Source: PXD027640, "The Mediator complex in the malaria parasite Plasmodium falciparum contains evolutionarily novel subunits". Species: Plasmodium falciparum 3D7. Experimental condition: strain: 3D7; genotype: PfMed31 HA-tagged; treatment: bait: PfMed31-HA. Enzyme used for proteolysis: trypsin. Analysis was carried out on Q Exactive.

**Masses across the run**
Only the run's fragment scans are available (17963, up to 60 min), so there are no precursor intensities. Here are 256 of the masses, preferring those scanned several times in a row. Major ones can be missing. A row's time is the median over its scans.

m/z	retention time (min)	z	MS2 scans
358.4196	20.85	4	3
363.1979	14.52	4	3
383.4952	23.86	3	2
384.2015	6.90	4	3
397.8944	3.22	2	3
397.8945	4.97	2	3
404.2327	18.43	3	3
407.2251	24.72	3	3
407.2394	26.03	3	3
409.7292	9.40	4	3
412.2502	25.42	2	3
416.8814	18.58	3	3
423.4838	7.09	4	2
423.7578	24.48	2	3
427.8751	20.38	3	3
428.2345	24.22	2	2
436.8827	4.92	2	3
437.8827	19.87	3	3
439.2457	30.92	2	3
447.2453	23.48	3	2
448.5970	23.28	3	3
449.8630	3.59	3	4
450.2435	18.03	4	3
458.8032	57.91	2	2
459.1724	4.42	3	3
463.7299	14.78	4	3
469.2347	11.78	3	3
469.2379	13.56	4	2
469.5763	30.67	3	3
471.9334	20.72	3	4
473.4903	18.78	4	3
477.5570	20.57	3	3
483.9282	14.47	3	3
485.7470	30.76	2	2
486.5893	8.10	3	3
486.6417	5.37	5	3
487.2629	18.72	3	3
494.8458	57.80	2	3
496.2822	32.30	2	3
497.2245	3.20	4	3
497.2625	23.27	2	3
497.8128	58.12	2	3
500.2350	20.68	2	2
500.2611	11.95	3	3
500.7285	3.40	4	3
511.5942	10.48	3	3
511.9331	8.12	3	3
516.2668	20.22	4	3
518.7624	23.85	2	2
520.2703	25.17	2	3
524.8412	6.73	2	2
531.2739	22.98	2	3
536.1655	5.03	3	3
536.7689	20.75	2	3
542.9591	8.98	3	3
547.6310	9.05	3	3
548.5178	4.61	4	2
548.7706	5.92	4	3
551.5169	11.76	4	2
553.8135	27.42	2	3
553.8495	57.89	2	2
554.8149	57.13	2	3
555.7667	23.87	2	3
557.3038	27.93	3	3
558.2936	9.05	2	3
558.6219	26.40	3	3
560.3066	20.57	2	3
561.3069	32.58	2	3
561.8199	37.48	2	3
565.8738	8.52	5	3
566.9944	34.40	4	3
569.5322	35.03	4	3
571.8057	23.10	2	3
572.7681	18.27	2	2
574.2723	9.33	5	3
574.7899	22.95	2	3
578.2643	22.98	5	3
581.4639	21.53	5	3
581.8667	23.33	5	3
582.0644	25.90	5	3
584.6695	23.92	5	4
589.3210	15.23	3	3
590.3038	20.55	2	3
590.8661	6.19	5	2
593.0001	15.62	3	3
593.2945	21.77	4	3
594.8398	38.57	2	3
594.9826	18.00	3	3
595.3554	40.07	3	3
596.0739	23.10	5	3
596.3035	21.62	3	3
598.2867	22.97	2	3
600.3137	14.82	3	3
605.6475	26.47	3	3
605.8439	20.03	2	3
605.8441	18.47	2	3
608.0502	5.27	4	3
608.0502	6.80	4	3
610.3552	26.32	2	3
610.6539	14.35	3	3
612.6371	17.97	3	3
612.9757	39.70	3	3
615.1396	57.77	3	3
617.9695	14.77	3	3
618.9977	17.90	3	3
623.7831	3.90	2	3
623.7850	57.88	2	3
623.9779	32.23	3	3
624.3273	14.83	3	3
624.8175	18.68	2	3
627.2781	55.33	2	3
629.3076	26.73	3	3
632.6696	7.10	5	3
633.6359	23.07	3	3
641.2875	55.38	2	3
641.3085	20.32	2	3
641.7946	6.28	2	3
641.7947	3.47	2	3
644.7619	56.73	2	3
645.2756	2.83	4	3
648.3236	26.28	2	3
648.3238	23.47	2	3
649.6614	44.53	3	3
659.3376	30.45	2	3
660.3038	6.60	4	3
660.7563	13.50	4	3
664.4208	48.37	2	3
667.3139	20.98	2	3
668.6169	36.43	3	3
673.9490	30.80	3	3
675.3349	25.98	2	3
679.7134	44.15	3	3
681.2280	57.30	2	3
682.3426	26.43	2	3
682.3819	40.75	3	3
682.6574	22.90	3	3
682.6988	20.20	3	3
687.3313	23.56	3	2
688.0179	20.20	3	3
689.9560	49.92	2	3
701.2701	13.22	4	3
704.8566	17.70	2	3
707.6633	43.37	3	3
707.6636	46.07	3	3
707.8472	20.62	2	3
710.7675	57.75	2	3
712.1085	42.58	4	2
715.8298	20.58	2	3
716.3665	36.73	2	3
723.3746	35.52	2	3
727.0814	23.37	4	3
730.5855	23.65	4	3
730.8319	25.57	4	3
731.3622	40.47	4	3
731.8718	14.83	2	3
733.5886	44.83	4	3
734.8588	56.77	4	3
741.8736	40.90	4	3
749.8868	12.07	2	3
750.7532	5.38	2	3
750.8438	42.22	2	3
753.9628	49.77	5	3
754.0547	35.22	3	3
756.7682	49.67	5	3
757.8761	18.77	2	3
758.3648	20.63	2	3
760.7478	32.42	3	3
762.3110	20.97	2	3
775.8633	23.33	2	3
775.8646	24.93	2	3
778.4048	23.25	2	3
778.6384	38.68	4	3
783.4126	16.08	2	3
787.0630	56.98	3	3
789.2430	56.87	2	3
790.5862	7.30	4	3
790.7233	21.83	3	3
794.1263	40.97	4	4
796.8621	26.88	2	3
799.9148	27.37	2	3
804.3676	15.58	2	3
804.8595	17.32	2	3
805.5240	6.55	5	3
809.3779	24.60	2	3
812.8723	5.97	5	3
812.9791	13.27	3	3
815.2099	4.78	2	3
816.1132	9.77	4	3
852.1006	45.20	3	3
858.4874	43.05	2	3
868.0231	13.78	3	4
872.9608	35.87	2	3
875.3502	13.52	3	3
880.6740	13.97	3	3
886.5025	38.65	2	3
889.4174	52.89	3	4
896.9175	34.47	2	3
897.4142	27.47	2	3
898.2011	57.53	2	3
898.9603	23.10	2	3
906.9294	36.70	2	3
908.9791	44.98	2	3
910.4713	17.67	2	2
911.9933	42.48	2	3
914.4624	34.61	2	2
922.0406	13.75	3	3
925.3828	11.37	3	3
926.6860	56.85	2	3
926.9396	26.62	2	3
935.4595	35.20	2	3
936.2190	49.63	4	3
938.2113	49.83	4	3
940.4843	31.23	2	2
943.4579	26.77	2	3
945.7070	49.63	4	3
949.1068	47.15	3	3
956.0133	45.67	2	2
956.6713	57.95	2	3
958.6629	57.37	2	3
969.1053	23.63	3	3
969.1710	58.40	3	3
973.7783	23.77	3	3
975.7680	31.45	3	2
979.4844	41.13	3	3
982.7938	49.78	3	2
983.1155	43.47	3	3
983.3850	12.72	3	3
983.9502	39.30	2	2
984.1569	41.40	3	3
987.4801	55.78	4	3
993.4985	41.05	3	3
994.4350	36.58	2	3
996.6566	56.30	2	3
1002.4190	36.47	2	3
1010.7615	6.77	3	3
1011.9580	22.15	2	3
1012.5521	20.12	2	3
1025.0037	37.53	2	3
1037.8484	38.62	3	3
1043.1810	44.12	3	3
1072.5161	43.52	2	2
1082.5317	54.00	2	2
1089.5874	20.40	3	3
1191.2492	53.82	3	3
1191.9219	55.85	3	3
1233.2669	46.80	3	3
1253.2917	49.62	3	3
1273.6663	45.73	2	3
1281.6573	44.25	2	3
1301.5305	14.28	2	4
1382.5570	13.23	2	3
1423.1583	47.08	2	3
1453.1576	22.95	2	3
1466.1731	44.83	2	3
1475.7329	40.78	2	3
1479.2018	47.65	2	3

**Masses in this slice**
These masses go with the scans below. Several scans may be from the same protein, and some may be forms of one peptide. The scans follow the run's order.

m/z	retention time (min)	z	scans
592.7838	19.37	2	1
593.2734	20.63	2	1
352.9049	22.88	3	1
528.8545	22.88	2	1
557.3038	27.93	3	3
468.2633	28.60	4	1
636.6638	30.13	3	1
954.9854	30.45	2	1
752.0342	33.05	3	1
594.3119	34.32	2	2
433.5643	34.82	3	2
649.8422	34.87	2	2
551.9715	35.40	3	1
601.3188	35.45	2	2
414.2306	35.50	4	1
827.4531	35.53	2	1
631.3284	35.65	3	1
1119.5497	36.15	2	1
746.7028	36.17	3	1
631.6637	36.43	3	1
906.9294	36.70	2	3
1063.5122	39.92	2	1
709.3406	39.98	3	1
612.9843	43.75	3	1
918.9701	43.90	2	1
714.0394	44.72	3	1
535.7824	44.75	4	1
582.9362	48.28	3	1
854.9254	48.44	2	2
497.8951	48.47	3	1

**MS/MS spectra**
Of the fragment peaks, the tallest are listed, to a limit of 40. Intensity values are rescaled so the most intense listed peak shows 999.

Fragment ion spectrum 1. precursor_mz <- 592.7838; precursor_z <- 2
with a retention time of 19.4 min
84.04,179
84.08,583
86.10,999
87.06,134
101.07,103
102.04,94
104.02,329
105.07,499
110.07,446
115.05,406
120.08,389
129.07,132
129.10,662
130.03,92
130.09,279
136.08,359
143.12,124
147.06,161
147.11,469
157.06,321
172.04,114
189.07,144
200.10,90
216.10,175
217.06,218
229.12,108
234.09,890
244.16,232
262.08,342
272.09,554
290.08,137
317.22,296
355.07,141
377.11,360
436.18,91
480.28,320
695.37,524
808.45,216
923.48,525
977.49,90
Proposed peptides:
#1 SC[Propionamide]DISQYGIK	75%
#2 another sequence or form	25%
Source protein: High molecular weight rhoptry protein 2 (RhopH2, C0H571), if the peptide is right
Assigned peaks: y1 (147.11), y3 (317.22), y4 (480.28), y6 (695.37), y7 (808.45), y8 (923.48), b2 (262.08), b3 (377.11), y1-H2O (129.10), y1-NH3 (130.09), a2 (234.09), int SQ (216.10), int DI (229.12), int C[Propionamide]D (290.08), int SQYG (436.18), Imm-Q-NH3 (84.04), Imm-K-NH3 (84.08), Imm-L/I (86.10), Imm-Q (101.07), Imm-Y (136.08)

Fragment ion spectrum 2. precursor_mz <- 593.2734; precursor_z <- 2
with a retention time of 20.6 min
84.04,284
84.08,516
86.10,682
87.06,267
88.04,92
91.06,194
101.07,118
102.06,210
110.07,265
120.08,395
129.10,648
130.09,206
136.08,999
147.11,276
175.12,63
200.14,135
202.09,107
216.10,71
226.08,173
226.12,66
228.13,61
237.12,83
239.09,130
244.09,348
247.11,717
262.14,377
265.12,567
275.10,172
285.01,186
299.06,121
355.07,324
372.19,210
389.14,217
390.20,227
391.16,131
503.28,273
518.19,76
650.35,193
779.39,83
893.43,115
Proposed peptides:
#1 EYNEFLQDK	99%
Source protein: High molecular weight rhoptry protein 2 (RhopH2, C0H571)
Assigned peaks: y1 (147.11), y2 (262.14), y3 (390.20), y4 (503.28), y5 (650.35), y6 (779.39), y7 (893.43), y1-H2O (129.10), y1-NH3 (130.09), y3-H2O (372.19), b2-H2O (275.10), b3-H2O (389.14), b4-H2O (518.19), a1 (102.06), a2 (265.12), int NE-CO (216.10), int NE-H2O (226.08), int NE (244.09), int NEF (391.16), Imm-E-H2O (84.04), Imm-K-NH3 (84.08), Imm-L/I (86.10), Imm-N (87.06), Imm-D (88.04), Imm-Q (101.07), Imm-F (120.08), Imm-Y (136.08)

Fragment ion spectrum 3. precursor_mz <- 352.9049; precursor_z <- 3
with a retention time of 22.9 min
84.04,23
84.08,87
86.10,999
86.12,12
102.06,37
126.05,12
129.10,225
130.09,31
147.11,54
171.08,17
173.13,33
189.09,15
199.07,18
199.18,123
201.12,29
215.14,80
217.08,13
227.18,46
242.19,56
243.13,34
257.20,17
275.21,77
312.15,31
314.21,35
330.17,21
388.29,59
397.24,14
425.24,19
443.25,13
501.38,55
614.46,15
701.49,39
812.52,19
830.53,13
Proposed peptides:
#1 LLESIILKK	99%
Source protein: High molecular weight rhoptry protein 2 (RhopH2, C0H571)
Assigned peaks: y1 (147.11), y2 (275.21), y3 (388.29), y4 (501.38), y5 (614.46), y6 (701.49), y7 (830.53), b2 (227.18), b4 (443.25), y1-H2O (129.10), y1-NH3 (130.09), y2-H2O (257.20), y7-H2O (812.52), b4-H2O (425.24), a2 (199.18), int SI-CO (173.13), int ES-CO (189.09), int ES-H2O (199.07), int SI (201.12), int LE-CO (215.14), int ES (217.08), int LK (242.19), int LE (243.13), int LES-H2O (312.15), int SII (314.21), int LES (330.17), Imm-E-H2O (84.04), Imm-K-NH3 (84.08), Imm-L/I (86.10), Imm-E (102.06)

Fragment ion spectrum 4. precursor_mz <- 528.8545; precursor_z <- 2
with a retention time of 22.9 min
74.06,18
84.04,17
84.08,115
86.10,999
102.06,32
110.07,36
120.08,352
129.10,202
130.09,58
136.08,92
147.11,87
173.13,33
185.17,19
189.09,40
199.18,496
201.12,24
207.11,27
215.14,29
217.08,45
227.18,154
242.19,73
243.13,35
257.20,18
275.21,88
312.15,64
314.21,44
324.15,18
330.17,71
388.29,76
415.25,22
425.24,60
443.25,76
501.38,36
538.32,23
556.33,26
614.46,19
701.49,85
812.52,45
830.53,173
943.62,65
The same neutral mass as scan 3, in a different charge state and at about the same time. Recurring here: scan 3's b4, y1, y2, y3, y4, y5, y6 and y7.
Proposed peptides:
#1 LLESIILKK	99%
Source protein: High molecular weight rhoptry protein 2 (RhopH2, C0H571)
Assigned peaks: y1 (147.11), y2 (275.21), y3 (388.29), y4 (501.38), y5 (614.46), y6 (701.49), y7 (830.53), y8 (943.62), b2 (227.18), b4 (443.25), b5 (556.33), y1-H2O (129.10), y1-NH3 (130.09), y2-H2O (257.20), y7-H2O (812.52), b4-H2O (425.24), b5-H2O (538.32), a2 (199.18), a4 (415.25), int SI-CO (173.13), int ES-CO (189.09), int SI (201.12), int LE-CO (215.14), int ES (217.08), int LK (242.19), int LE (243.13), int LES-H2O (312.15), int SII (314.21), int LES (330.17), Imm-E-H2O (84.04), Imm-K-NH3 (84.08), Imm-L/I (86.10), Imm-E (102.06)

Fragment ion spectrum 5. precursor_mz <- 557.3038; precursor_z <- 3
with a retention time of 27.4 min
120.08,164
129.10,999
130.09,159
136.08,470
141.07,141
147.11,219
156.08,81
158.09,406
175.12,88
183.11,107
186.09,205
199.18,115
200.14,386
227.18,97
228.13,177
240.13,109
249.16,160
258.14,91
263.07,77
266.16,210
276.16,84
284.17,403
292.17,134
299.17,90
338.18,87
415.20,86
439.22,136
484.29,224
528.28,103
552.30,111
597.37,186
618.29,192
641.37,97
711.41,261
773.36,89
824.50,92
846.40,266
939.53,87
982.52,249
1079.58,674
Proposed peptides:
#1 NLKDM[Oxidation]IDINLSIHK	99%
Source protein: High molecular weight rhoptry protein 2 (RhopH2, C0H571)
Assigned peaks: y1 (147.11), y2 (284.17), y4 (484.29), y5 (597.37), y6 (711.41), y7 (824.50), y8 (939.53), b2 (228.13), b5 (618.29), b7 (846.40), y1-H2O (129.10), y1-NH3 (130.09), y2-H2O (266.16), a2 (200.14), int SIH (338.18)

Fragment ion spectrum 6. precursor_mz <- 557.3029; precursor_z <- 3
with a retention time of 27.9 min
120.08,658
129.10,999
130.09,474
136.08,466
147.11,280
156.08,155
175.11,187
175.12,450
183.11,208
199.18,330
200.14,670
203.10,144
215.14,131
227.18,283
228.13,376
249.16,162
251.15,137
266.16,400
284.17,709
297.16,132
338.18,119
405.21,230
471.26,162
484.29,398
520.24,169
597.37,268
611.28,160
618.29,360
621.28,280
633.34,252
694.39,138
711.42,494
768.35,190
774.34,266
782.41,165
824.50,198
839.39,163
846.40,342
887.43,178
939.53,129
The same precursor as scan 5. The peaks in common include that scan's b7, y1, y2, y4, y5, y6, y7 and y8.
Proposed peptides:
#1 NLKDM[Oxidation]IDINLSIHK	99%
Source protein: High molecular weight rhoptry protein 2 (RhopH2, C0H571)
Assigned peaks: y1 (147.11), y2 (284.17), y4 (484.29), y5 (597.37), y6 (711.42), y7 (824.50), y8 (939.53), b2 (228.13), b4 (471.26), b5 (618.29), b7 (846.40), y1-H2O (129.10), y1-NH3 (130.09), y2-H2O (266.16), y6-NH3 (694.39), b7-CH4SO (782.41), a2 (200.14), int IH (251.15), int SIH (338.18)

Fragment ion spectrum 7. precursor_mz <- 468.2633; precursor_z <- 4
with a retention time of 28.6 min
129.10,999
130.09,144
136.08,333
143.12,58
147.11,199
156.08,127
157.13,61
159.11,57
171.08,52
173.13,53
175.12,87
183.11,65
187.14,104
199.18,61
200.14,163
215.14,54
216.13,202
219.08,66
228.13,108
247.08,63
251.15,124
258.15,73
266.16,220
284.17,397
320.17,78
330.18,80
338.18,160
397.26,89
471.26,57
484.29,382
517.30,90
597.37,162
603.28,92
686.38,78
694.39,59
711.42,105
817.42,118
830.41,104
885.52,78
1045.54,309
Proposed peptides:
#1 SKNLKDMIDINLSIHK selected as M+1	99%
Source protein: High molecular weight rhoptry protein 2 (RhopH2, C0H571)
Assigned peaks: y1 (147.11), y2 (284.17), y3 (397.26), y4 (484.29), y5 (597.37), y6 (711.42), b2 (216.13), b3 (330.18), b6 (686.38), b7 (817.42), b9 (1045.54), y1-H2O (129.10), y1-NH3 (130.09), y2-H2O (266.16), y6-NH3 (694.39), int SIH-H2O (320.17), int SIH (338.18), int NLKD (471.26)

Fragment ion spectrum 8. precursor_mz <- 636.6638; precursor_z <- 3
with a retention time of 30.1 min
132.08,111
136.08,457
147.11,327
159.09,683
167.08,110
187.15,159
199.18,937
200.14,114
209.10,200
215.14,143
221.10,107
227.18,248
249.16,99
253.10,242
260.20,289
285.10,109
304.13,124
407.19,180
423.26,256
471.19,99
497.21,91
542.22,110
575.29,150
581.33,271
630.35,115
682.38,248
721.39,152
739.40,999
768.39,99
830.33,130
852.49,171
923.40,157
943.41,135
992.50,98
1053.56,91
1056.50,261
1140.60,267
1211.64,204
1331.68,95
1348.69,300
Proposed peptides:
#1 ILWM[Oxidation]HASSNLGTGTYLK	95%
Source protein: High molecular weight rhoptry protein 2 (RhopH2, C0H571)
Assigned peaks: y1 (147.11), y2 (260.20), y3 (423.26), y5 (581.33), y6 (682.38), y7 (739.40), y8 (852.49), y10 (1053.56), y11 (1140.60), y12 (1211.64), y13 (1348.69), b2 (227.18), b6 (768.39), b9 (1056.50), y7-H2O (721.39), y13-NH3 (1331.68), b9-CH4SO (992.50), a2 (199.18), int HA (209.10), int M[Oxidation]H (285.10), int WM[Oxidation]H (471.19), int WM[Oxidation]HA (542.22), Imm-Y (136.08), Imm-W (159.09)

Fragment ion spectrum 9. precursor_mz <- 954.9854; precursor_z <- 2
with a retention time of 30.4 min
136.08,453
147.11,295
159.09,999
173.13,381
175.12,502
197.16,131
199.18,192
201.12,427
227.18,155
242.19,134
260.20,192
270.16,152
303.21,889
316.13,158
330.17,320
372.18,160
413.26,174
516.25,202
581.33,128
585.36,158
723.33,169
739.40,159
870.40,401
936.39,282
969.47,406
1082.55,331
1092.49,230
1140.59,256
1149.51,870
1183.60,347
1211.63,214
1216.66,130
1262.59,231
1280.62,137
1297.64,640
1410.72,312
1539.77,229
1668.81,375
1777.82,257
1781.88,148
Proposed peptides:
#1 ILWM[Oxidation]HASSNLGTGTYLK selected as M+1	85%
#2 ILWMH[Oxidation]ASSNLGTGTYLK selected as M+1	10%
The doubt is over which residue is modified.
Source protein: High molecular weight rhoptry protein 2 (RhopH2, C0H571)
Assigned peaks (top candidate): y1 (147.11), y2 (260.20), y5 (581.33), y7 (739.40), y11 (1140.59), y12 (1211.63), b2 (227.18), b3 (413.26), y2-H2O (242.19), a2 (199.18), Imm-Y (136.08), Imm-W (159.09)

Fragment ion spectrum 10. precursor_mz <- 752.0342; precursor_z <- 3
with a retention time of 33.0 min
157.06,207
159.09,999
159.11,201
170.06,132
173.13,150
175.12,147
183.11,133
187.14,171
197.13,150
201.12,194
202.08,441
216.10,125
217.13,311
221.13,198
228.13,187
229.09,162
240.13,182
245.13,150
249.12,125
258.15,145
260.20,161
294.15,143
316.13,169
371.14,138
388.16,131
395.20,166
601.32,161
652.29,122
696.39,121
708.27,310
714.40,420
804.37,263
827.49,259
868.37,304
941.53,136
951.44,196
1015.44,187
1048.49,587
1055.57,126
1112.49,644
Proposed peptides:
#1 KELETILNNSPFSEEQTM[Oxidation]K	99%
Source protein: High molecular weight rhoptry protein 2 (RhopH2, C0H571)
Assigned peaks: y2 (294.15), y3 (395.20), y5 (652.29), y7 (868.37), y8 (1015.44), y9 (1112.49), b2 (258.15), b5 (601.32), b6 (714.40), b7 (827.49), b8 (941.53), b9 (1055.57), y7-CH4SO (804.37), y8-CH4SO (951.44), y9-CH4SO (1048.49), b2-H2O (240.13), b6-H2O (696.39)

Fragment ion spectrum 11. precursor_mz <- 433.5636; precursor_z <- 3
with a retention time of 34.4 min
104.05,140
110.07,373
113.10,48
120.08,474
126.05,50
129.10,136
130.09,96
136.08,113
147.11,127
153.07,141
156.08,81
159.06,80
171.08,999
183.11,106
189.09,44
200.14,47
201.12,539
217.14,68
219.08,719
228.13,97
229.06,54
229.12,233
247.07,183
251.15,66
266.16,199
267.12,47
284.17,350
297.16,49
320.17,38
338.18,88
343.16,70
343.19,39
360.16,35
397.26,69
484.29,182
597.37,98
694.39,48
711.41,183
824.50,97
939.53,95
Against scan 6, the neutral mass is about 371.22 Da lighter. Recurring here: that scan's y1, y2, y4, y5, y6, y7 and y8. Moved by the same mass: scan 6's b5 to 247.07 (b2 here).
Proposed peptides:
#1 DMIDINLSIHK	99%
Source protein: High molecular weight rhoptry protein 2 (RhopH2, C0H571)
Assigned peaks: y1 (147.11), y2 (284.17), y3 (397.26), y4 (484.29), y5 (597.37), y6 (711.41), y7 (824.50), y8 (939.53), b2 (247.07), b3 (360.16), y1-H2O (129.10), y1-NH3 (130.09), y2-H2O (266.16), y6-NH3 (694.39), b2-H2O (229.06), a2 (219.08), int LS-H2O (183.11), int IN-CO (200.14), int LS (201.12), int IN (228.13), int ID (229.12), int IH (251.15), int SIH-H2O (320.17), int SIH (338.18), int DIN (343.16), Imm-M (104.05), Imm-H (110.07)

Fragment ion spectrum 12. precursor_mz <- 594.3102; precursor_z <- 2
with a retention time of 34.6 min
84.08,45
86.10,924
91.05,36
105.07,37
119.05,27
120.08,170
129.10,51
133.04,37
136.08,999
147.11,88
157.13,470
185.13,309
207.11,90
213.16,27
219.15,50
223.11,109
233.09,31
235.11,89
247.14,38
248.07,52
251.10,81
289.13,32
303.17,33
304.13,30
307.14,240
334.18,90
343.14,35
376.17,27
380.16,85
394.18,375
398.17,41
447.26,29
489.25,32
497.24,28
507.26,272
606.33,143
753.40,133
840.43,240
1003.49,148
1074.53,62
Proposed peptides:
#1 LAYSFVLSC[Carbamidomethyl]K	99%
Source protein: High molecular weight rhoptry protein 2 (RhopH2, C0H571)
Assigned peaks: y1 (147.11), y2 (307.14), y3 (394.18), y4 (507.26), y5 (606.33), y6 (753.40), y7 (840.43), y8 (1003.49), y9 (1074.53), b2 (185.13), y1-H2O (129.10), y2-H2O (289.13), y3-H2O (376.17), y4-H2O (489.25), a2 (157.13), int AY-CO (207.11), int VL (213.16), int FV-CO (219.15), int YS-CO (223.11), int YS-H2O (233.09), int AY (235.11), int FV (247.14), int SC[Carbamidomethyl] (248.07), int YS (251.10), int SFV (334.18), int YSF-H2O (380.16), int YSF (398.17), int SFVL (447.26), int YSFV (497.24), Imm-K-NH3 (84.08), Imm-L/I (86.10), Imm-F (120.08), Imm-C(cam) (133.04), Imm-Y (136.08)

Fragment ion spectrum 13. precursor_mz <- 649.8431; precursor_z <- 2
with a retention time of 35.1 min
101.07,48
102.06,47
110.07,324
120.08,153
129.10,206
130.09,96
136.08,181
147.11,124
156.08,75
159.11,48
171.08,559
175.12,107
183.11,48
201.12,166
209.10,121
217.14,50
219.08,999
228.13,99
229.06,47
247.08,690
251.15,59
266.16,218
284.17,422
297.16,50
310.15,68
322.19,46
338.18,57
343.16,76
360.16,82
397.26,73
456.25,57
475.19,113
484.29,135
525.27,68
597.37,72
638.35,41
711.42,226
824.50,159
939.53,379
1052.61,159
The same neutral mass as scan 11, in a different charge state. Recurring here: scan 11's y1, y2, y3, y4, y5, y6, y7 and y8.
Proposed peptides:
#1 DMIDINLSIHK	99%
Source protein: High molecular weight rhoptry protein 2 (RhopH2, C0H571)
Assigned peaks: y1 (147.11), y2 (284.17), y3 (397.26), y4 (484.29), y5 (597.37), y6 (711.42), y7 (824.50), y8 (939.53), y9 (1052.61), b2 (247.08), b3 (360.16), b4 (475.19), y1-H2O (129.10), y1-NH3 (130.09), y2-H2O (266.16), b2-H2O (229.06), a2 (219.08), int LS-H2O (183.11), int LS (201.12), int IN (228.13), int IH (251.15), int SIH (338.18), int DIN (343.16), int IDIN (456.25), Imm-H (110.07)

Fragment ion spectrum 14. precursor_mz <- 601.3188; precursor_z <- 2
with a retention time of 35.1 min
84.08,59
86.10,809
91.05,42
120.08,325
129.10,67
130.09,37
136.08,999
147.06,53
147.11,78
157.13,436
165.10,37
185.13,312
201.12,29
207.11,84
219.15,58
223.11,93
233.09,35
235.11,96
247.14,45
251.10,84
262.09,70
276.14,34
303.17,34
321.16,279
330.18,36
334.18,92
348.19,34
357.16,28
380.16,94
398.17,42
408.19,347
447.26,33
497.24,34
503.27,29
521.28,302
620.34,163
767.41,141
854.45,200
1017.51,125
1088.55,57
Against scan 12, the neutral mass is about 14.02 Da heavier. Recurring here: scan 12's b2 and y1. Shifted by that mass: that scan's y2 to 321.16, y3 to 408.19, y4 to 521.28, y5 to 620.34, y6 to 767.41.
Proposed peptides:
#1 LAYSFVLSC[Propionamide]K	90%
Source protein: High molecular weight rhoptry protein 2 (RhopH2, C0H571)
Assigned peaks: y1 (147.11), y2 (321.16), y3 (408.19), y4 (521.28), y5 (620.34), y6 (767.41), y7 (854.45), y8 (1017.51), y9 (1088.55), b2 (185.13), b3 (348.19), y1-H2O (129.10), y1-NH3 (130.09), y4-H2O (503.27), b3-H2O (330.18), a2 (157.13), int LS (201.12), int AY-CO (207.11), int FV-CO (219.15), int YS-CO (223.11), int YS-H2O (233.09), int AY (235.11), int FV (247.14), int YS (251.10), int SC[Propionamide] (262.09), int SFV (334.18), int YSF-H2O (380.16), int YSF (398.17), int SFVL (447.26), int YSFV (497.24), Imm-K-NH3 (84.08), Imm-L/I (86.10), Imm-F (120.08), Imm-Y (136.08)

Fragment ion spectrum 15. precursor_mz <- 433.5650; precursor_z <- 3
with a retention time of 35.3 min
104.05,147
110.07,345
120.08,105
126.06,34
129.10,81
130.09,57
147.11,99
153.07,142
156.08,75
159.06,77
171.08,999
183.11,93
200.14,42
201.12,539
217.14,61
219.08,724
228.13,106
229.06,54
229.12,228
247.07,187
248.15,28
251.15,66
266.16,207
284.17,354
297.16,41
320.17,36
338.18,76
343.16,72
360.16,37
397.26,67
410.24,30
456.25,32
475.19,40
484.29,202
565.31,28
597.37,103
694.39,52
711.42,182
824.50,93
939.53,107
The same neutral mass as scan 13, in a different charge state and at about the same time. Recurring here: scan 13's y1, y2, y3, y4, y5, y6, y7 and y8.
Proposed peptides:
#1 DMIDINLSIHK	99%
Source protein: High molecular weight rhoptry protein 2 (RhopH2, C0H571)
Assigned peaks: y1 (147.11), y2 (284.17), y3 (397.26), y4 (484.29), y5 (597.37), y6 (711.42), y7 (824.50), y8 (939.53), b2 (247.07), b3 (360.16), b4 (475.19), y1-H2O (129.10), y1-NH3 (130.09), y2-H2O (266.16), y6-NH3 (694.39), b2-H2O (229.06), a2 (219.08), int LS-H2O (183.11), int IN-CO (200.14), int LS (201.12), int IN (228.13), int ID (229.12), int IH (251.15), int SIH-H2O (320.17), int SIH (338.18), int DIN (343.16), int IDIN (456.25), Imm-M (104.05), Imm-H (110.07)

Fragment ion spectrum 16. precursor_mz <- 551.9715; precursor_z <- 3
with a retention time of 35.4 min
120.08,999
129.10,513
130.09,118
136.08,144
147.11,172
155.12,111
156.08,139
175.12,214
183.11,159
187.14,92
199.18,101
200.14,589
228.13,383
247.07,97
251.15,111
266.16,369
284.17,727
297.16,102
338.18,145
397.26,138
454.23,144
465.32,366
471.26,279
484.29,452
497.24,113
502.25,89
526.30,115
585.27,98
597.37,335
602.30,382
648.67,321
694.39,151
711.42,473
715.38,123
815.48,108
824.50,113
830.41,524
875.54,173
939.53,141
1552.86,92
Compared with scan 6, the neutral mass is about 15.99 Da lighter. Shared peaks include that scan's b4, y1, y2, y4, y5, y6, y7 and y8. Shifted by that mass: that scan's b5 to 602.30, b7 to 830.41.
Proposed peptides:
#1 NLKDMIDINLSIHK	99%
Source protein: High molecular weight rhoptry protein 2 (RhopH2, C0H571)
Assigned peaks: y1 (147.11), y2 (284.17), y3 (397.26), y4 (484.29), y5 (597.37), y6 (711.42), y7 (824.50), y8 (939.53), b2 (228.13), b4 (471.26), b5 (602.30), b6 (715.38), b7 (830.41), y1-H2O (129.10), y1-NH3 (130.09), y2-H2O (266.16), y6-NH3 (694.39), b4-NH3 (454.23), b5-NH3 (585.27), a2 (200.14), int DM (247.07), int IH (251.15), int SIH (338.18)

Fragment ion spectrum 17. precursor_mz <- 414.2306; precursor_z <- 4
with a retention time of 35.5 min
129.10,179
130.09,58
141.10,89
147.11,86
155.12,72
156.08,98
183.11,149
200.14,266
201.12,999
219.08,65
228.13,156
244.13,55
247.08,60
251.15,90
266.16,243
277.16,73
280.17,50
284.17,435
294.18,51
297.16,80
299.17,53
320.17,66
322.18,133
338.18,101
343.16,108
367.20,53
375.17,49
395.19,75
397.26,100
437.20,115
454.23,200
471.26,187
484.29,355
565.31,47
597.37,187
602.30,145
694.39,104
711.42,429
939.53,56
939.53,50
The same neutral mass as scan 16, in a different charge state and at about the same time. The peaks in common include that scan's b5, y1, y2, y3, y4, y5, y6 and y8.
Proposed peptides:
#1 NLKDMIDINLSIHK	99%
Source protein: High molecular weight rhoptry protein 2 (RhopH2, C0H571)
Assigned peaks: y1 (147.11), y2 (284.17), y3 (397.26), y4 (484.29), y5 (597.37), y6 (711.42), y8 (939.53), b2 (228.13), b4 (471.26), b5 (602.30), y1-H2O (129.10), y1-NH3 (130.09), y2-H2O (266.16), y6-NH3 (694.39), b4-NH3 (454.23), a2 (200.14), int LS-H2O (183.11), int LS (201.12), int DM-CO (219.08), int KD (244.13), int DM (247.08), int IH (251.15), int SIH-H2O (320.17), int SIH (338.18), int DIN (343.16), int KDM (375.17)

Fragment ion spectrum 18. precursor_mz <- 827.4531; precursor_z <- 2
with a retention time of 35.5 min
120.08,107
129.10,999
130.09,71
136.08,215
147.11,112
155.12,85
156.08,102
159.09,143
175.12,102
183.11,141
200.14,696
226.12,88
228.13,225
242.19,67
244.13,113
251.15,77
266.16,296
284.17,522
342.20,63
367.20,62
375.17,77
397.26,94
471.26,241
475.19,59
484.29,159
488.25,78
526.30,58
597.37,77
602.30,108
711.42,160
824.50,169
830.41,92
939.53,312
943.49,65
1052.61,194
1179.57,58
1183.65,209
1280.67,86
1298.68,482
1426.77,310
The same neutral mass as scan 16, at another charge and at about the same time. Recurring here: that scan's y1, y2, y3, y4, y5, y6, y7 and y8.
Proposed peptides:
#1 NLKDMIDINLSIHK	99%
Source protein: High molecular weight rhoptry protein 2 (RhopH2, C0H571)
Assigned peaks: y1 (147.11), y2 (284.17), y3 (397.26), y4 (484.29), y5 (597.37), y6 (711.42), y7 (824.50), y8 (939.53), y9 (1052.61), y10 (1183.65), y11 (1298.68), y12 (1426.77), b2 (228.13), b4 (471.26), b5 (602.30), b7 (830.41), b8 (943.49), y1-H2O (129.10), y1-NH3 (130.09), y2-H2O (266.16), y11-H2O (1280.67), a2 (200.14), int LK (242.19), int KD (244.13), int IH (251.15), int IDI (342.20), int KDM (375.17), int DMID (475.19), int LKDM (488.25)

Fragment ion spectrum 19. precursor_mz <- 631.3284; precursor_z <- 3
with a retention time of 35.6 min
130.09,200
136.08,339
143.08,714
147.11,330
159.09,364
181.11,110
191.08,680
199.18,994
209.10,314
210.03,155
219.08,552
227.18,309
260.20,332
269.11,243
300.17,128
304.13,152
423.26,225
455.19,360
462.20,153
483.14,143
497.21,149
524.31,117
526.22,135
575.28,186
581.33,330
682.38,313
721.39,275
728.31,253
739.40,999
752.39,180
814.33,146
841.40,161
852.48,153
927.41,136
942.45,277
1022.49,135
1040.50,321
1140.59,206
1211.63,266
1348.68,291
Relative to scan 8, the neutral mass is about 16.01 Da lighter. The peaks in common include that scan's y3, y5, y6, y7, y8, y11, y12 and y13. Shifted by that mass: scan 8's b6 to 752.39, b9 to 1040.50.
Proposed peptides:
#1 ILWMHASSNLGTGTYLK	99%
Source protein: High molecular weight rhoptry protein 2 (RhopH2, C0H571)
Assigned peaks: y1 (147.11), y2 (260.20), y3 (423.26), y4 (524.31), y5 (581.33), y6 (682.38), y7 (739.40), y8 (852.48), y11 (1140.59), y12 (1211.63), y13 (1348.68), b2 (227.18), b6 (752.39), b9 (1040.50), y1-NH3 (130.09), y7-H2O (721.39), b9-H2O (1022.49), a2 (199.18), int HA-CO (181.11), int HA (209.10), int MH (269.11), int LW (300.17), int WMH (455.19), int WMHA (526.22), Imm-Y (136.08), Imm-W (159.09)

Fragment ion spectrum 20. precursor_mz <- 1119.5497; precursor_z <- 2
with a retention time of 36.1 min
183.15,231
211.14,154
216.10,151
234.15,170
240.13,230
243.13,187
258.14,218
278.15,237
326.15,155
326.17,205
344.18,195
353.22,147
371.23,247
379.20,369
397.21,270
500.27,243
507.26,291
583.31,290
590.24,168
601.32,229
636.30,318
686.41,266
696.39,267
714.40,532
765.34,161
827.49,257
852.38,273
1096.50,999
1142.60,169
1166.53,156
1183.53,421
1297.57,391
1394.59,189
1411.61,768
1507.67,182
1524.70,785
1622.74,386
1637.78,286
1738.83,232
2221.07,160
Against scan 10, this peptide measures about 16.00 Da lighter. Recurring here: scan 10's b2, b5, b6 and b7. Shifted by that mass: scan 10's y2 to 278.15, y3 to 379.20, y5 to 636.30, y7 to 852.38, y9 to 1096.50.
Proposed peptides:
#1 KELETILNNSPFSEEQTMK	99%
Source protein: High molecular weight rhoptry protein 2 (RhopH2, C0H571)
Assigned peaks: y2 (278.15), y3 (379.20), y4 (507.26), y5 (636.30), y6 (765.34), y7 (852.38), y9 (1096.50), y10 (1183.53), y11 (1297.57), y12 (1411.61), y13 (1524.70), y14 (1637.78), y15 (1738.83), b2 (258.14), b3 (371.23), b4 (500.27), b5 (601.32), b6 (714.40), b7 (827.49), b10 (1142.60), y12-NH3 (1394.59), y13-NH3 (1507.67), b2-H2O (240.13), b3-H2O (353.22), b5-H2O (583.31), b6-H2O (696.39), a6 (686.41), int EL (243.13), int LET-H2O (326.17), int LET (344.18), int PFSEE (590.24)

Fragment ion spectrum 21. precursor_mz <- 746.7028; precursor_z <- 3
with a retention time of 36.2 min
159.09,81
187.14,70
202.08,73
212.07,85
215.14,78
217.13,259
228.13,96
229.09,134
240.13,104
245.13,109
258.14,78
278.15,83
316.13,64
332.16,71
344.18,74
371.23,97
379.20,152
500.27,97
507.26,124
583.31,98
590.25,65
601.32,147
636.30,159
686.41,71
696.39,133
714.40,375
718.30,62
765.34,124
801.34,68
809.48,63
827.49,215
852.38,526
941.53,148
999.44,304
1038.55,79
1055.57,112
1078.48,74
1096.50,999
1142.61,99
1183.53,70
The same neutral mass as scan 20, at another charge and at about the same time. Recurring here: scan 20's y2, y3, y4, y5, y6, y7, y9 and y10.
Proposed peptides:
#1 KELETILNNSPFSEEQTMK	99%
Source protein: High molecular weight rhoptry protein 2 (RhopH2, C0H571)
Assigned peaks: y2 (278.15), y3 (379.20), y4 (507.26), y5 (636.30), y6 (765.34), y7 (852.38), y8 (999.44), y9 (1096.50), y10 (1183.53), b2 (258.14), b3 (371.23), b4 (500.27), b5 (601.32), b6 (714.40), b7 (827.49), b8 (941.53), b9 (1055.57), b10 (1142.61), y4-H2O^2 (245.13), y9-H2O (1078.48), b2-H2O (240.13), b5-H2O (583.31), b6-H2O (696.39), b7-H2O (809.48), b9-NH3 (1038.55), a6 (686.41), int TI-CO (187.14), int NS (202.08), int TI (215.14), int LN (228.13), int NN (229.09), int NNS (316.13), int SPF (332.16), int LET (344.18), int PFSEE (590.25), int PFSEEQ (718.30)

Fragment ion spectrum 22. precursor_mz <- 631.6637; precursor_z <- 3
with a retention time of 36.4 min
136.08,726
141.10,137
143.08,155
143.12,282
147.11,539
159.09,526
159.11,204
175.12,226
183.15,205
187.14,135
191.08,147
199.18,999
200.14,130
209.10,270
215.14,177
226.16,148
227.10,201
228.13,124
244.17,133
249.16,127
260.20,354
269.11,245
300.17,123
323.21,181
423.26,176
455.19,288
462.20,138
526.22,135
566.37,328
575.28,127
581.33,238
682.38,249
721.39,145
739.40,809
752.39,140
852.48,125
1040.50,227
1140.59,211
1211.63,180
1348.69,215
Proposed peptides:
#1 ILWMHASSNLGTGTYLK selected as M+1	98%
Source protein: High molecular weight rhoptry protein 2 (RhopH2, C0H571)
Assigned peaks: y1 (147.11), y2 (260.20), y3 (423.26), y5 (581.33), y6 (682.38), y7 (739.40), y8 (852.48), y11 (1140.59), y12 (1211.63), y13 (1348.69), b6 (752.39), b9 (1040.50), y7-H2O (721.39), a2 (199.18), int NL-CO (200.14), int HA (209.10), int NL (228.13), int MH (269.11), int LW (300.17), int WMH (455.19), int WMHA (526.22), Imm-Y (136.08), Imm-W (159.09)

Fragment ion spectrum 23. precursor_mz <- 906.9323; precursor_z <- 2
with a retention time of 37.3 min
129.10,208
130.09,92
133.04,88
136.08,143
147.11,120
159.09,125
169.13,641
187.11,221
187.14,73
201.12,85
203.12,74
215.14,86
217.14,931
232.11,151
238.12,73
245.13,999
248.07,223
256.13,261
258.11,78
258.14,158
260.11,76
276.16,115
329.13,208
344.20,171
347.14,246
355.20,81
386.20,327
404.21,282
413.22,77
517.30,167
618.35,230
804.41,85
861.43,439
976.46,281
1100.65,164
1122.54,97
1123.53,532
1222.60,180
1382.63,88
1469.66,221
Proposed peptides:
#1 LMVSC[Carbamidomethyl]VFN[Deamidated]GGETIQEK	99%
Source protein: High molecular weight rhoptry protein 2 (RhopH2, C0H571)
Assigned peaks: y1 (147.11), y2 (276.16), y3 (404.21), y4 (517.30), y5 (618.35), y7 (804.41), y8 (861.43), y9 (976.46), y10 (1123.53), y11 (1222.60), y12 (1382.63), y13 (1469.66), b2 (245.13), b3 (344.20), y1-H2O (129.10), y1-NH3 (130.09), y2-H2O (258.14), y3-H2O (386.20), b4-H2O (413.22), a2 (217.14), int VS (187.11), int TI-CO (187.14), int TI (215.14), int C[Carbamidomethyl]V-CO (232.11), int SC[Carbamidomethyl] (248.07), int QE (258.11), int C[Carbamidomethyl]V (260.11), int VSC[Carbamidomethyl]-H2O (329.13), int VSC[Carbamidomethyl] (347.14), Imm-C(cam) (133.04)

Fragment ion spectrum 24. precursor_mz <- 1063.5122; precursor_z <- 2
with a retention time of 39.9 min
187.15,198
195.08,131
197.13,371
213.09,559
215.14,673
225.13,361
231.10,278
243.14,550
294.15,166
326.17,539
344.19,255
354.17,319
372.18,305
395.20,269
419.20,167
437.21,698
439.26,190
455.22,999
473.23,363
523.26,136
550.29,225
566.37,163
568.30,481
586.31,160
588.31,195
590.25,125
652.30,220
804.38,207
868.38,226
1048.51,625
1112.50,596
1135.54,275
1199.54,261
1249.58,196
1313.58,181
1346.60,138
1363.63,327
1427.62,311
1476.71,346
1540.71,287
Against scan 10, this peptide measures about 128.07 Da lighter. The peaks in common include scan 10's y2, y3, y5, y7 and y9.
Proposed peptides:
#1 ELETILNNSPFSEEQTM[Oxidation]K	90%
Source protein: High molecular weight rhoptry protein 2 (RhopH2, C0H571)
Assigned peaks: y2 (294.15), y3 (395.20), y4 (523.26), y5 (652.30), y7 (868.38), y9 (1112.50), y10 (1199.54), y11 (1313.58), y12 (1427.62), y13 (1540.71), b2 (243.14), b3 (372.18), b4 (473.23), b5 (586.31), y5-CH4SO (588.31), y7-CH4SO (804.38), y9-CH4SO (1048.51), y10-CH4SO (1135.54), y11-CH4SO (1249.58), y12-CH4SO (1363.63), y13-CH4SO (1476.71), b2-H2O (225.13), b3-H2O (354.17), b4-H2O (455.22), b5-H2O (568.30), a2 (215.14), a3 (344.19), int ET-H2O (213.09), int ET (231.10), int SPFS (419.20), int PFSEE (590.25)

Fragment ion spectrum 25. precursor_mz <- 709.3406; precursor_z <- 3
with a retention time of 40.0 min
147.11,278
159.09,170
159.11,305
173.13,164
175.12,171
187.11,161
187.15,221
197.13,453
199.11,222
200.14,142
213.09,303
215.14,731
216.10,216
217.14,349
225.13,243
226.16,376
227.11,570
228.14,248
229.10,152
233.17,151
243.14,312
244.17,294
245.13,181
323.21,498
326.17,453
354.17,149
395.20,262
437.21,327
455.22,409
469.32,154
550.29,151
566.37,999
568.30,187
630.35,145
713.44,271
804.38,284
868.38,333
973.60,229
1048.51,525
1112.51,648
The same neutral mass as scan 24, at another charge and at about the same time. The peaks in common include that scan's b2, y3, y7 and y9.
Proposed peptides:
#1 ELETILNNSPFSEEQTM[Oxidation]K	90%
Source protein: High molecular weight rhoptry protein 2 (RhopH2, C0H571)
Assigned peaks: y1 (147.11), y3 (395.20), y7 (868.38), y9 (1112.51), b2 (243.14), y7-CH4SO (804.38), y9-CH4SO (1048.51), b2-H2O (225.13), b3-H2O (354.17), b4-H2O (455.22), b5-H2O (568.30), a2 (215.14)

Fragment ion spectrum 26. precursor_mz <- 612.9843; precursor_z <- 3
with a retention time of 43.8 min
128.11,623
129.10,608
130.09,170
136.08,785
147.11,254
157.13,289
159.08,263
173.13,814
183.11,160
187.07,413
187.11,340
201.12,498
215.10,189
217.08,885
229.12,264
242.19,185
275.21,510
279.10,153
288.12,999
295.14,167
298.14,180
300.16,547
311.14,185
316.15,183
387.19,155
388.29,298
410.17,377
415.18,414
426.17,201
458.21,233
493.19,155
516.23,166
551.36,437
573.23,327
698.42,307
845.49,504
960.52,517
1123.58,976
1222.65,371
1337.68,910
Proposed peptides:
#1 VTDAIDVYDFFYIKK	99%
Source protein: High molecular weight rhoptry protein 2 (RhopH2, C0H571)
Assigned peaks: y1 (147.11), y2 (275.21), y3 (388.29), y4 (551.36), y5 (698.42), y6 (845.49), y7 (960.52), y8 (1123.58), y9 (1222.65), y10 (1337.68), b2 (201.12), b3 (316.15), b4 (387.19), y1-H2O (129.10), y1-NH3 (130.09), b2-H2O (183.11), b3-H2O (298.14), a2 (173.13), int DA-CO (159.08), int DA (187.07), int DV-CO (187.11), int DV (215.10), int TD (217.08), int ID (229.12), int IK (242.19), int YD (279.10), int TDA (288.12), int FF (295.14), int DAI (300.16), int FY (311.14), int DFF (410.17), int DAID (415.18), int YDF (426.17), int FFY (458.21), int DVYD (493.19), int YDFF (573.23), Imm-Y (136.08)

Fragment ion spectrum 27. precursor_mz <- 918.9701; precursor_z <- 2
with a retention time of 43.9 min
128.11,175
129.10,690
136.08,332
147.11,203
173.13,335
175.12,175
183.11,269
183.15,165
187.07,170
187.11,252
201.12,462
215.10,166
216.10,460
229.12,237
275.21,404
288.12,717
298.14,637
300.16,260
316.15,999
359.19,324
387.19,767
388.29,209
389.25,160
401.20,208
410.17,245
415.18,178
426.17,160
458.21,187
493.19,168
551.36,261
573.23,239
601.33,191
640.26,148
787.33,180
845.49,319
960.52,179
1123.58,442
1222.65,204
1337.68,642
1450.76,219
The same neutral mass as scan 26, in a different charge state and at about the same time. Recurring here: scan 26's y2, y3, y4, y6, y7, y8, y9 and y10.
Proposed peptides:
#1 VTDAIDVYDFFYIKK	99%
Source protein: High molecular weight rhoptry protein 2 (RhopH2, C0H571)
Assigned peaks: y1 (147.11), y2 (275.21), y3 (388.29), y4 (551.36), y6 (845.49), y7 (960.52), y8 (1123.58), y9 (1222.65), y10 (1337.68), y11 (1450.76), b2 (201.12), b3 (316.15), b4 (387.19), y1-H2O (129.10), b2-H2O (183.11), b3-H2O (298.14), a2 (173.13), a4 (359.19), int DA (187.07), int DV-CO (187.11), int DV (215.10), int ID (229.12), int TDA (288.12), int DAI (300.16), int TDAI (401.20), int DFF (410.17), int DAID (415.18), int YDF (426.17), int FFY (458.21), int DVYD (493.19), int YDFF (573.23), Imm-Y (136.08)

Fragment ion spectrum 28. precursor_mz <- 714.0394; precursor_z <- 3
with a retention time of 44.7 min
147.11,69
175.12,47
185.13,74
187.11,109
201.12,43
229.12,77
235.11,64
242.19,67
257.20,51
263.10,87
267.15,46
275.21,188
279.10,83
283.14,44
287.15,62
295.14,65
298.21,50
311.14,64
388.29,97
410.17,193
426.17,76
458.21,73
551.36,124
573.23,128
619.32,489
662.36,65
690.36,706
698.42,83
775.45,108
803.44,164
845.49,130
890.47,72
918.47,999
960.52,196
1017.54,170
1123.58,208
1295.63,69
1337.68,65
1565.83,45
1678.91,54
Compared with scan 26, the neutral mass is about 303.17 Da heavier. Recurring here: that scan's y2, y3, y4, y5, y6, y7, y8 and y10. Moved by the same mass: that scan's b3 to 619.32 (b5 here), b4 to 690.36 (b6 here).
Proposed peptides:
#1 FRVTDAIDVYDFFYIKK	99%
Source protein: High molecular weight rhoptry protein 2 (RhopH2, C0H571)
Assigned peaks: y1 (147.11), y2 (275.21), y3 (388.29), y4 (551.36), y5 (698.42), y6 (845.49), y7 (960.52), y8 (1123.58), y10 (1337.68), b5 (619.32), b6 (690.36), b7 (803.44), b8 (918.47), b9 (1017.54), b11 (1295.63), y2-H2O (257.20), b2-NH3 (287.15), a6 (662.36), a7 (775.45), a8 (890.47), int AI (185.13), int VT (201.12), int ID (229.12), int DF-CO (235.11), int IK (242.19), int DF (263.10), int FF-CO (267.15), int YD (279.10), int FY-CO (283.14), int FF (295.14), int FY (311.14), int DFF (410.17), int YDF (426.17), int FFY (458.21), int YDFF (573.23)

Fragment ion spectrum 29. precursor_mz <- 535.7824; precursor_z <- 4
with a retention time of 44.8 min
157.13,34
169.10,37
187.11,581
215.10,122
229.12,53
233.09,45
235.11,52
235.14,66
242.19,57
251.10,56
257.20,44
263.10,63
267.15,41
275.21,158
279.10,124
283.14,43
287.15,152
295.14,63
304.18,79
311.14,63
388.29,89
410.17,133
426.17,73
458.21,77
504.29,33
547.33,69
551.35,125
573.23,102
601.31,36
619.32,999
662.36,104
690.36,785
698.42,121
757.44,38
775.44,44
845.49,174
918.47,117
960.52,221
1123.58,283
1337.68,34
The same neutral mass as scan 28, at another charge and at about the same time. The peaks in common include that scan's y2, y3, y4, y5, y6, y7, y8 and y10.
Proposed peptides:
#1 FRVTDAIDVYDFFYIKK	99%
Source protein: High molecular weight rhoptry protein 2 (RhopH2, C0H571)
Assigned peaks: y2 (275.21), y3 (388.29), y4 (551.35), y5 (698.42), y6 (845.49), y7 (960.52), y8 (1123.58), y10 (1337.68), b2 (304.18), b4 (504.29), b5 (619.32), b6 (690.36), b8 (918.47), y2-H2O (257.20), b2-NH3 (287.15), b5-H2O (601.31), a6 (662.36), int DV-CO (187.11), int DV (215.10), int ID (229.12), int DF-CO (235.11), int IK (242.19), int YD-CO (251.10), int DF (263.10), int FF-CO (267.15), int YD (279.10), int FY-CO (283.14), int FF (295.14), int FY (311.14), int DFF (410.17), int YDF (426.17), int FFY (458.21), int YDFF (573.23)

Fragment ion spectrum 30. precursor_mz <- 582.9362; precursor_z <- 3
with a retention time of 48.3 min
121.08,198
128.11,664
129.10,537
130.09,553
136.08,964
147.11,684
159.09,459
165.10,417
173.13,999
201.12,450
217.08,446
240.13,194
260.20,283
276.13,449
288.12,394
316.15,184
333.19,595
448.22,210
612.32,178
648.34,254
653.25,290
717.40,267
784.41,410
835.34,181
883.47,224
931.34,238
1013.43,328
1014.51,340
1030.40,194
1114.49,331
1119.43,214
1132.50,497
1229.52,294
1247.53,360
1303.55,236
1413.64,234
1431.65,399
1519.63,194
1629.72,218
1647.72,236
Against scan 27, this peptide measures about 90.14 Da lighter. Recurring here: that scan's b2, b3 and y1. Shifted by that mass: that scan's y9 to 1132.50 (y8 here), y10 to 1247.53 (y9 here).
Proposed peptides:
#1 VTDAIDVYDFFYIK with a calcium ion in place of two protons (+37.947 Da); the site is not settled	90%
Source protein: High molecular weight rhoptry protein 2 (RhopH2, C0H571)
Assigned peaks: y1 (147.11), y2 (260.20), y5 (717.40), y8 (1132.50), y9 (1247.53), y11 (1431.65), y13 (1647.72), b2 (201.12), b3 (316.15), b9 (1030.40), y1-H2O (129.10), y1-NH3 (130.09), y8-H2O (1114.49), y9-H2O (1229.52), y11-H2O (1413.64), y13-H2O (1629.72), a2 (173.13), int TD (217.08), int TDA (288.12), Imm-Y (136.08)

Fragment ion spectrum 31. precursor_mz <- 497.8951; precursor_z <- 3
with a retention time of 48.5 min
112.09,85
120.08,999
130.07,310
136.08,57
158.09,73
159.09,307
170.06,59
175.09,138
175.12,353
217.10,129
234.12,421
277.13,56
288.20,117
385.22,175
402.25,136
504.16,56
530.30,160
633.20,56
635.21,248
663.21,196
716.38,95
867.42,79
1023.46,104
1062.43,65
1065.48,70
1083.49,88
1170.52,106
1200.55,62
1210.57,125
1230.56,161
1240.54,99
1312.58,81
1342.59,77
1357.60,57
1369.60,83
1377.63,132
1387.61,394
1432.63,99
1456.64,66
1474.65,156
Proposed peptides:
#1 NFFSELWQNIR with a calcium ion in place of two protons (+37.947 Da) (unlocalised)	90%
Source protein: High molecular weight rhoptry protein 2 (RhopH2, C0H571)
Assigned peaks: y1 (175.12), y2 (288.20), y3 (402.25), y4 (530.30), y5 (716.38), y8 (1083.49), y9 (1230.56), y10 (1377.63), b5 (663.21), y1-NH3 (158.09), y3-NH3 (385.22), y8-H2O (1065.48), a2 (234.12), a5 (635.21), Imm-R-NH3 (112.09), Imm-F (120.08), Imm-W (159.09)

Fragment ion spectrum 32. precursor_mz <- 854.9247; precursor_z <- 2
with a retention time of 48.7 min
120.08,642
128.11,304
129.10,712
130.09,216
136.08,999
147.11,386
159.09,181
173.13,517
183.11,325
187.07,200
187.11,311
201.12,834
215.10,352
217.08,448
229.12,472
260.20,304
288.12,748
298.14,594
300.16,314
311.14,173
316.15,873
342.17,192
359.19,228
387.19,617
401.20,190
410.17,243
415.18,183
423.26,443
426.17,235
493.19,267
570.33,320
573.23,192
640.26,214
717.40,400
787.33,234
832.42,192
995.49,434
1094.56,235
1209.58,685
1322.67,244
Relative to scan 30, this peptide measures about 37.95 Da lighter. Shared peaks include that scan's b2, b3, y1, y2 and y5. Moved by the same mass: scan 30's y8 to 1094.56, y9 to 1209.58.
Proposed peptides:
#1 VTDAIDVYDFFYIK	99%
Source protein: High molecular weight rhoptry protein 2 (RhopH2, C0H571)
Assigned peaks: y1 (147.11), y2 (260.20), y3 (423.26), y4 (570.33), y5 (717.40), y6 (832.42), y7 (995.49), y8 (1094.56), y9 (1209.58), y10 (1322.67), b2 (201.12), b3 (316.15), b4 (387.19), y1-H2O (129.10), y1-NH3 (130.09), b2-H2O (183.11), b3-H2O (298.14), a2 (173.13), a4 (359.19), int DA (187.07), int DV-CO (187.11), int DV (215.10), int TD (217.08), int ID (229.12), int TDA (288.12), int DAI (300.16), int FY (311.14), int TDAI (401.20), int DFF (410.17), int DAID (415.18), int YDF (426.17), int DVYD (493.19), int YDFF (573.23), Imm-F (120.08), Imm-Y (136.08)

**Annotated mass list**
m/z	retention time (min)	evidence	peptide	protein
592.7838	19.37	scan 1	SC[Propionamide]DISQYGIK (uncertain)	RhopH2, if the peptide is right
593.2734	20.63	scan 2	EYNEFLQDK	RhopH2
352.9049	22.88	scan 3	LLESIILKK	RhopH2
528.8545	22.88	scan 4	LLESIILKK	RhopH2
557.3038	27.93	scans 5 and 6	NLKDM[Oxidation]IDINLSIHK	RhopH2
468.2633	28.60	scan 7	SKNLKDMIDINLSIHK selected as M+1	RhopH2
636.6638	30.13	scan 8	ILWM[Oxidation]HASSNLGTGTYLK	RhopH2
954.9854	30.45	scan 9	ILWM[Oxidation]HASSNLGTGTYLK selected as M+1 (site uncertain)	RhopH2
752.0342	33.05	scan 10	KELETILNNSPFSEEQTM[Oxidation]K	RhopH2
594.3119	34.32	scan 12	LAYSFVLSC[Carbamidomethyl]K	RhopH2
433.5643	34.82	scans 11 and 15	DMIDINLSIHK	RhopH2
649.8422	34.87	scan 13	DMIDINLSIHK	RhopH2
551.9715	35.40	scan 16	NLKDMIDINLSIHK	RhopH2
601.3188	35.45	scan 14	LAYSFVLSC[Propionamide]K	RhopH2
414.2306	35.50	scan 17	NLKDMIDINLSIHK	RhopH2
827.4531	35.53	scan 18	NLKDMIDINLSIHK	RhopH2
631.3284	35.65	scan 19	ILWMHASSNLGTGTYLK	RhopH2
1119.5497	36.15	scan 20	KELETILNNSPFSEEQTMK	RhopH2
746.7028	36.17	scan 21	KELETILNNSPFSEEQTMK	RhopH2
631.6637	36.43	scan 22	ILWMHASSNLGTGTYLK selected as M+1	RhopH2
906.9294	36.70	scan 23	LMVSC[Carbamidomethyl]VFN[Deamidated]GGETIQEK	RhopH2
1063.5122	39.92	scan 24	ELETILNNSPFSEEQTM[Oxidation]K	RhopH2
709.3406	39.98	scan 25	ELETILNNSPFSEEQTM[Oxidation]K	RhopH2
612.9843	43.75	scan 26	VTDAIDVYDFFYIKK	RhopH2
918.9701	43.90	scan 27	VTDAIDVYDFFYIKK	RhopH2
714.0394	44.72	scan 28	FRVTDAIDVYDFFYIKK	RhopH2
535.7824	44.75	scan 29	FRVTDAIDVYDFFYIKK	RhopH2
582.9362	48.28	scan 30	VTDAIDVYDFFYIK and a calcium ion in place of two protons (+37.947 Da), position not fixed by the fragments	RhopH2
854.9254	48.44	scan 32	VTDAIDVYDFFYIK	RhopH2
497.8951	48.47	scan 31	NFFSELWQNIR + a calcium ion in place of two protons (+37.947 Da) (site open)	RhopH2

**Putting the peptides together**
- Scans 2, 3, 4, 5, 6, 7, 8, 9, 10, 11, 12, 13, 14, 15, 16, 17, 18, 19, 20, 21, 22, 23, 24, 25, 26, 27, 28, 29, 30, 31 and 32: 14 peptides of High molecular weight rhoptry protein 2 (RhopH2, C0H571). These scans cover residues 847-862, 880-895, 904-913, 957-965, 970-986, 995-1003, 1009-1027 and 1045-1072 of its 1378 residues. Scan 1 may belong here too.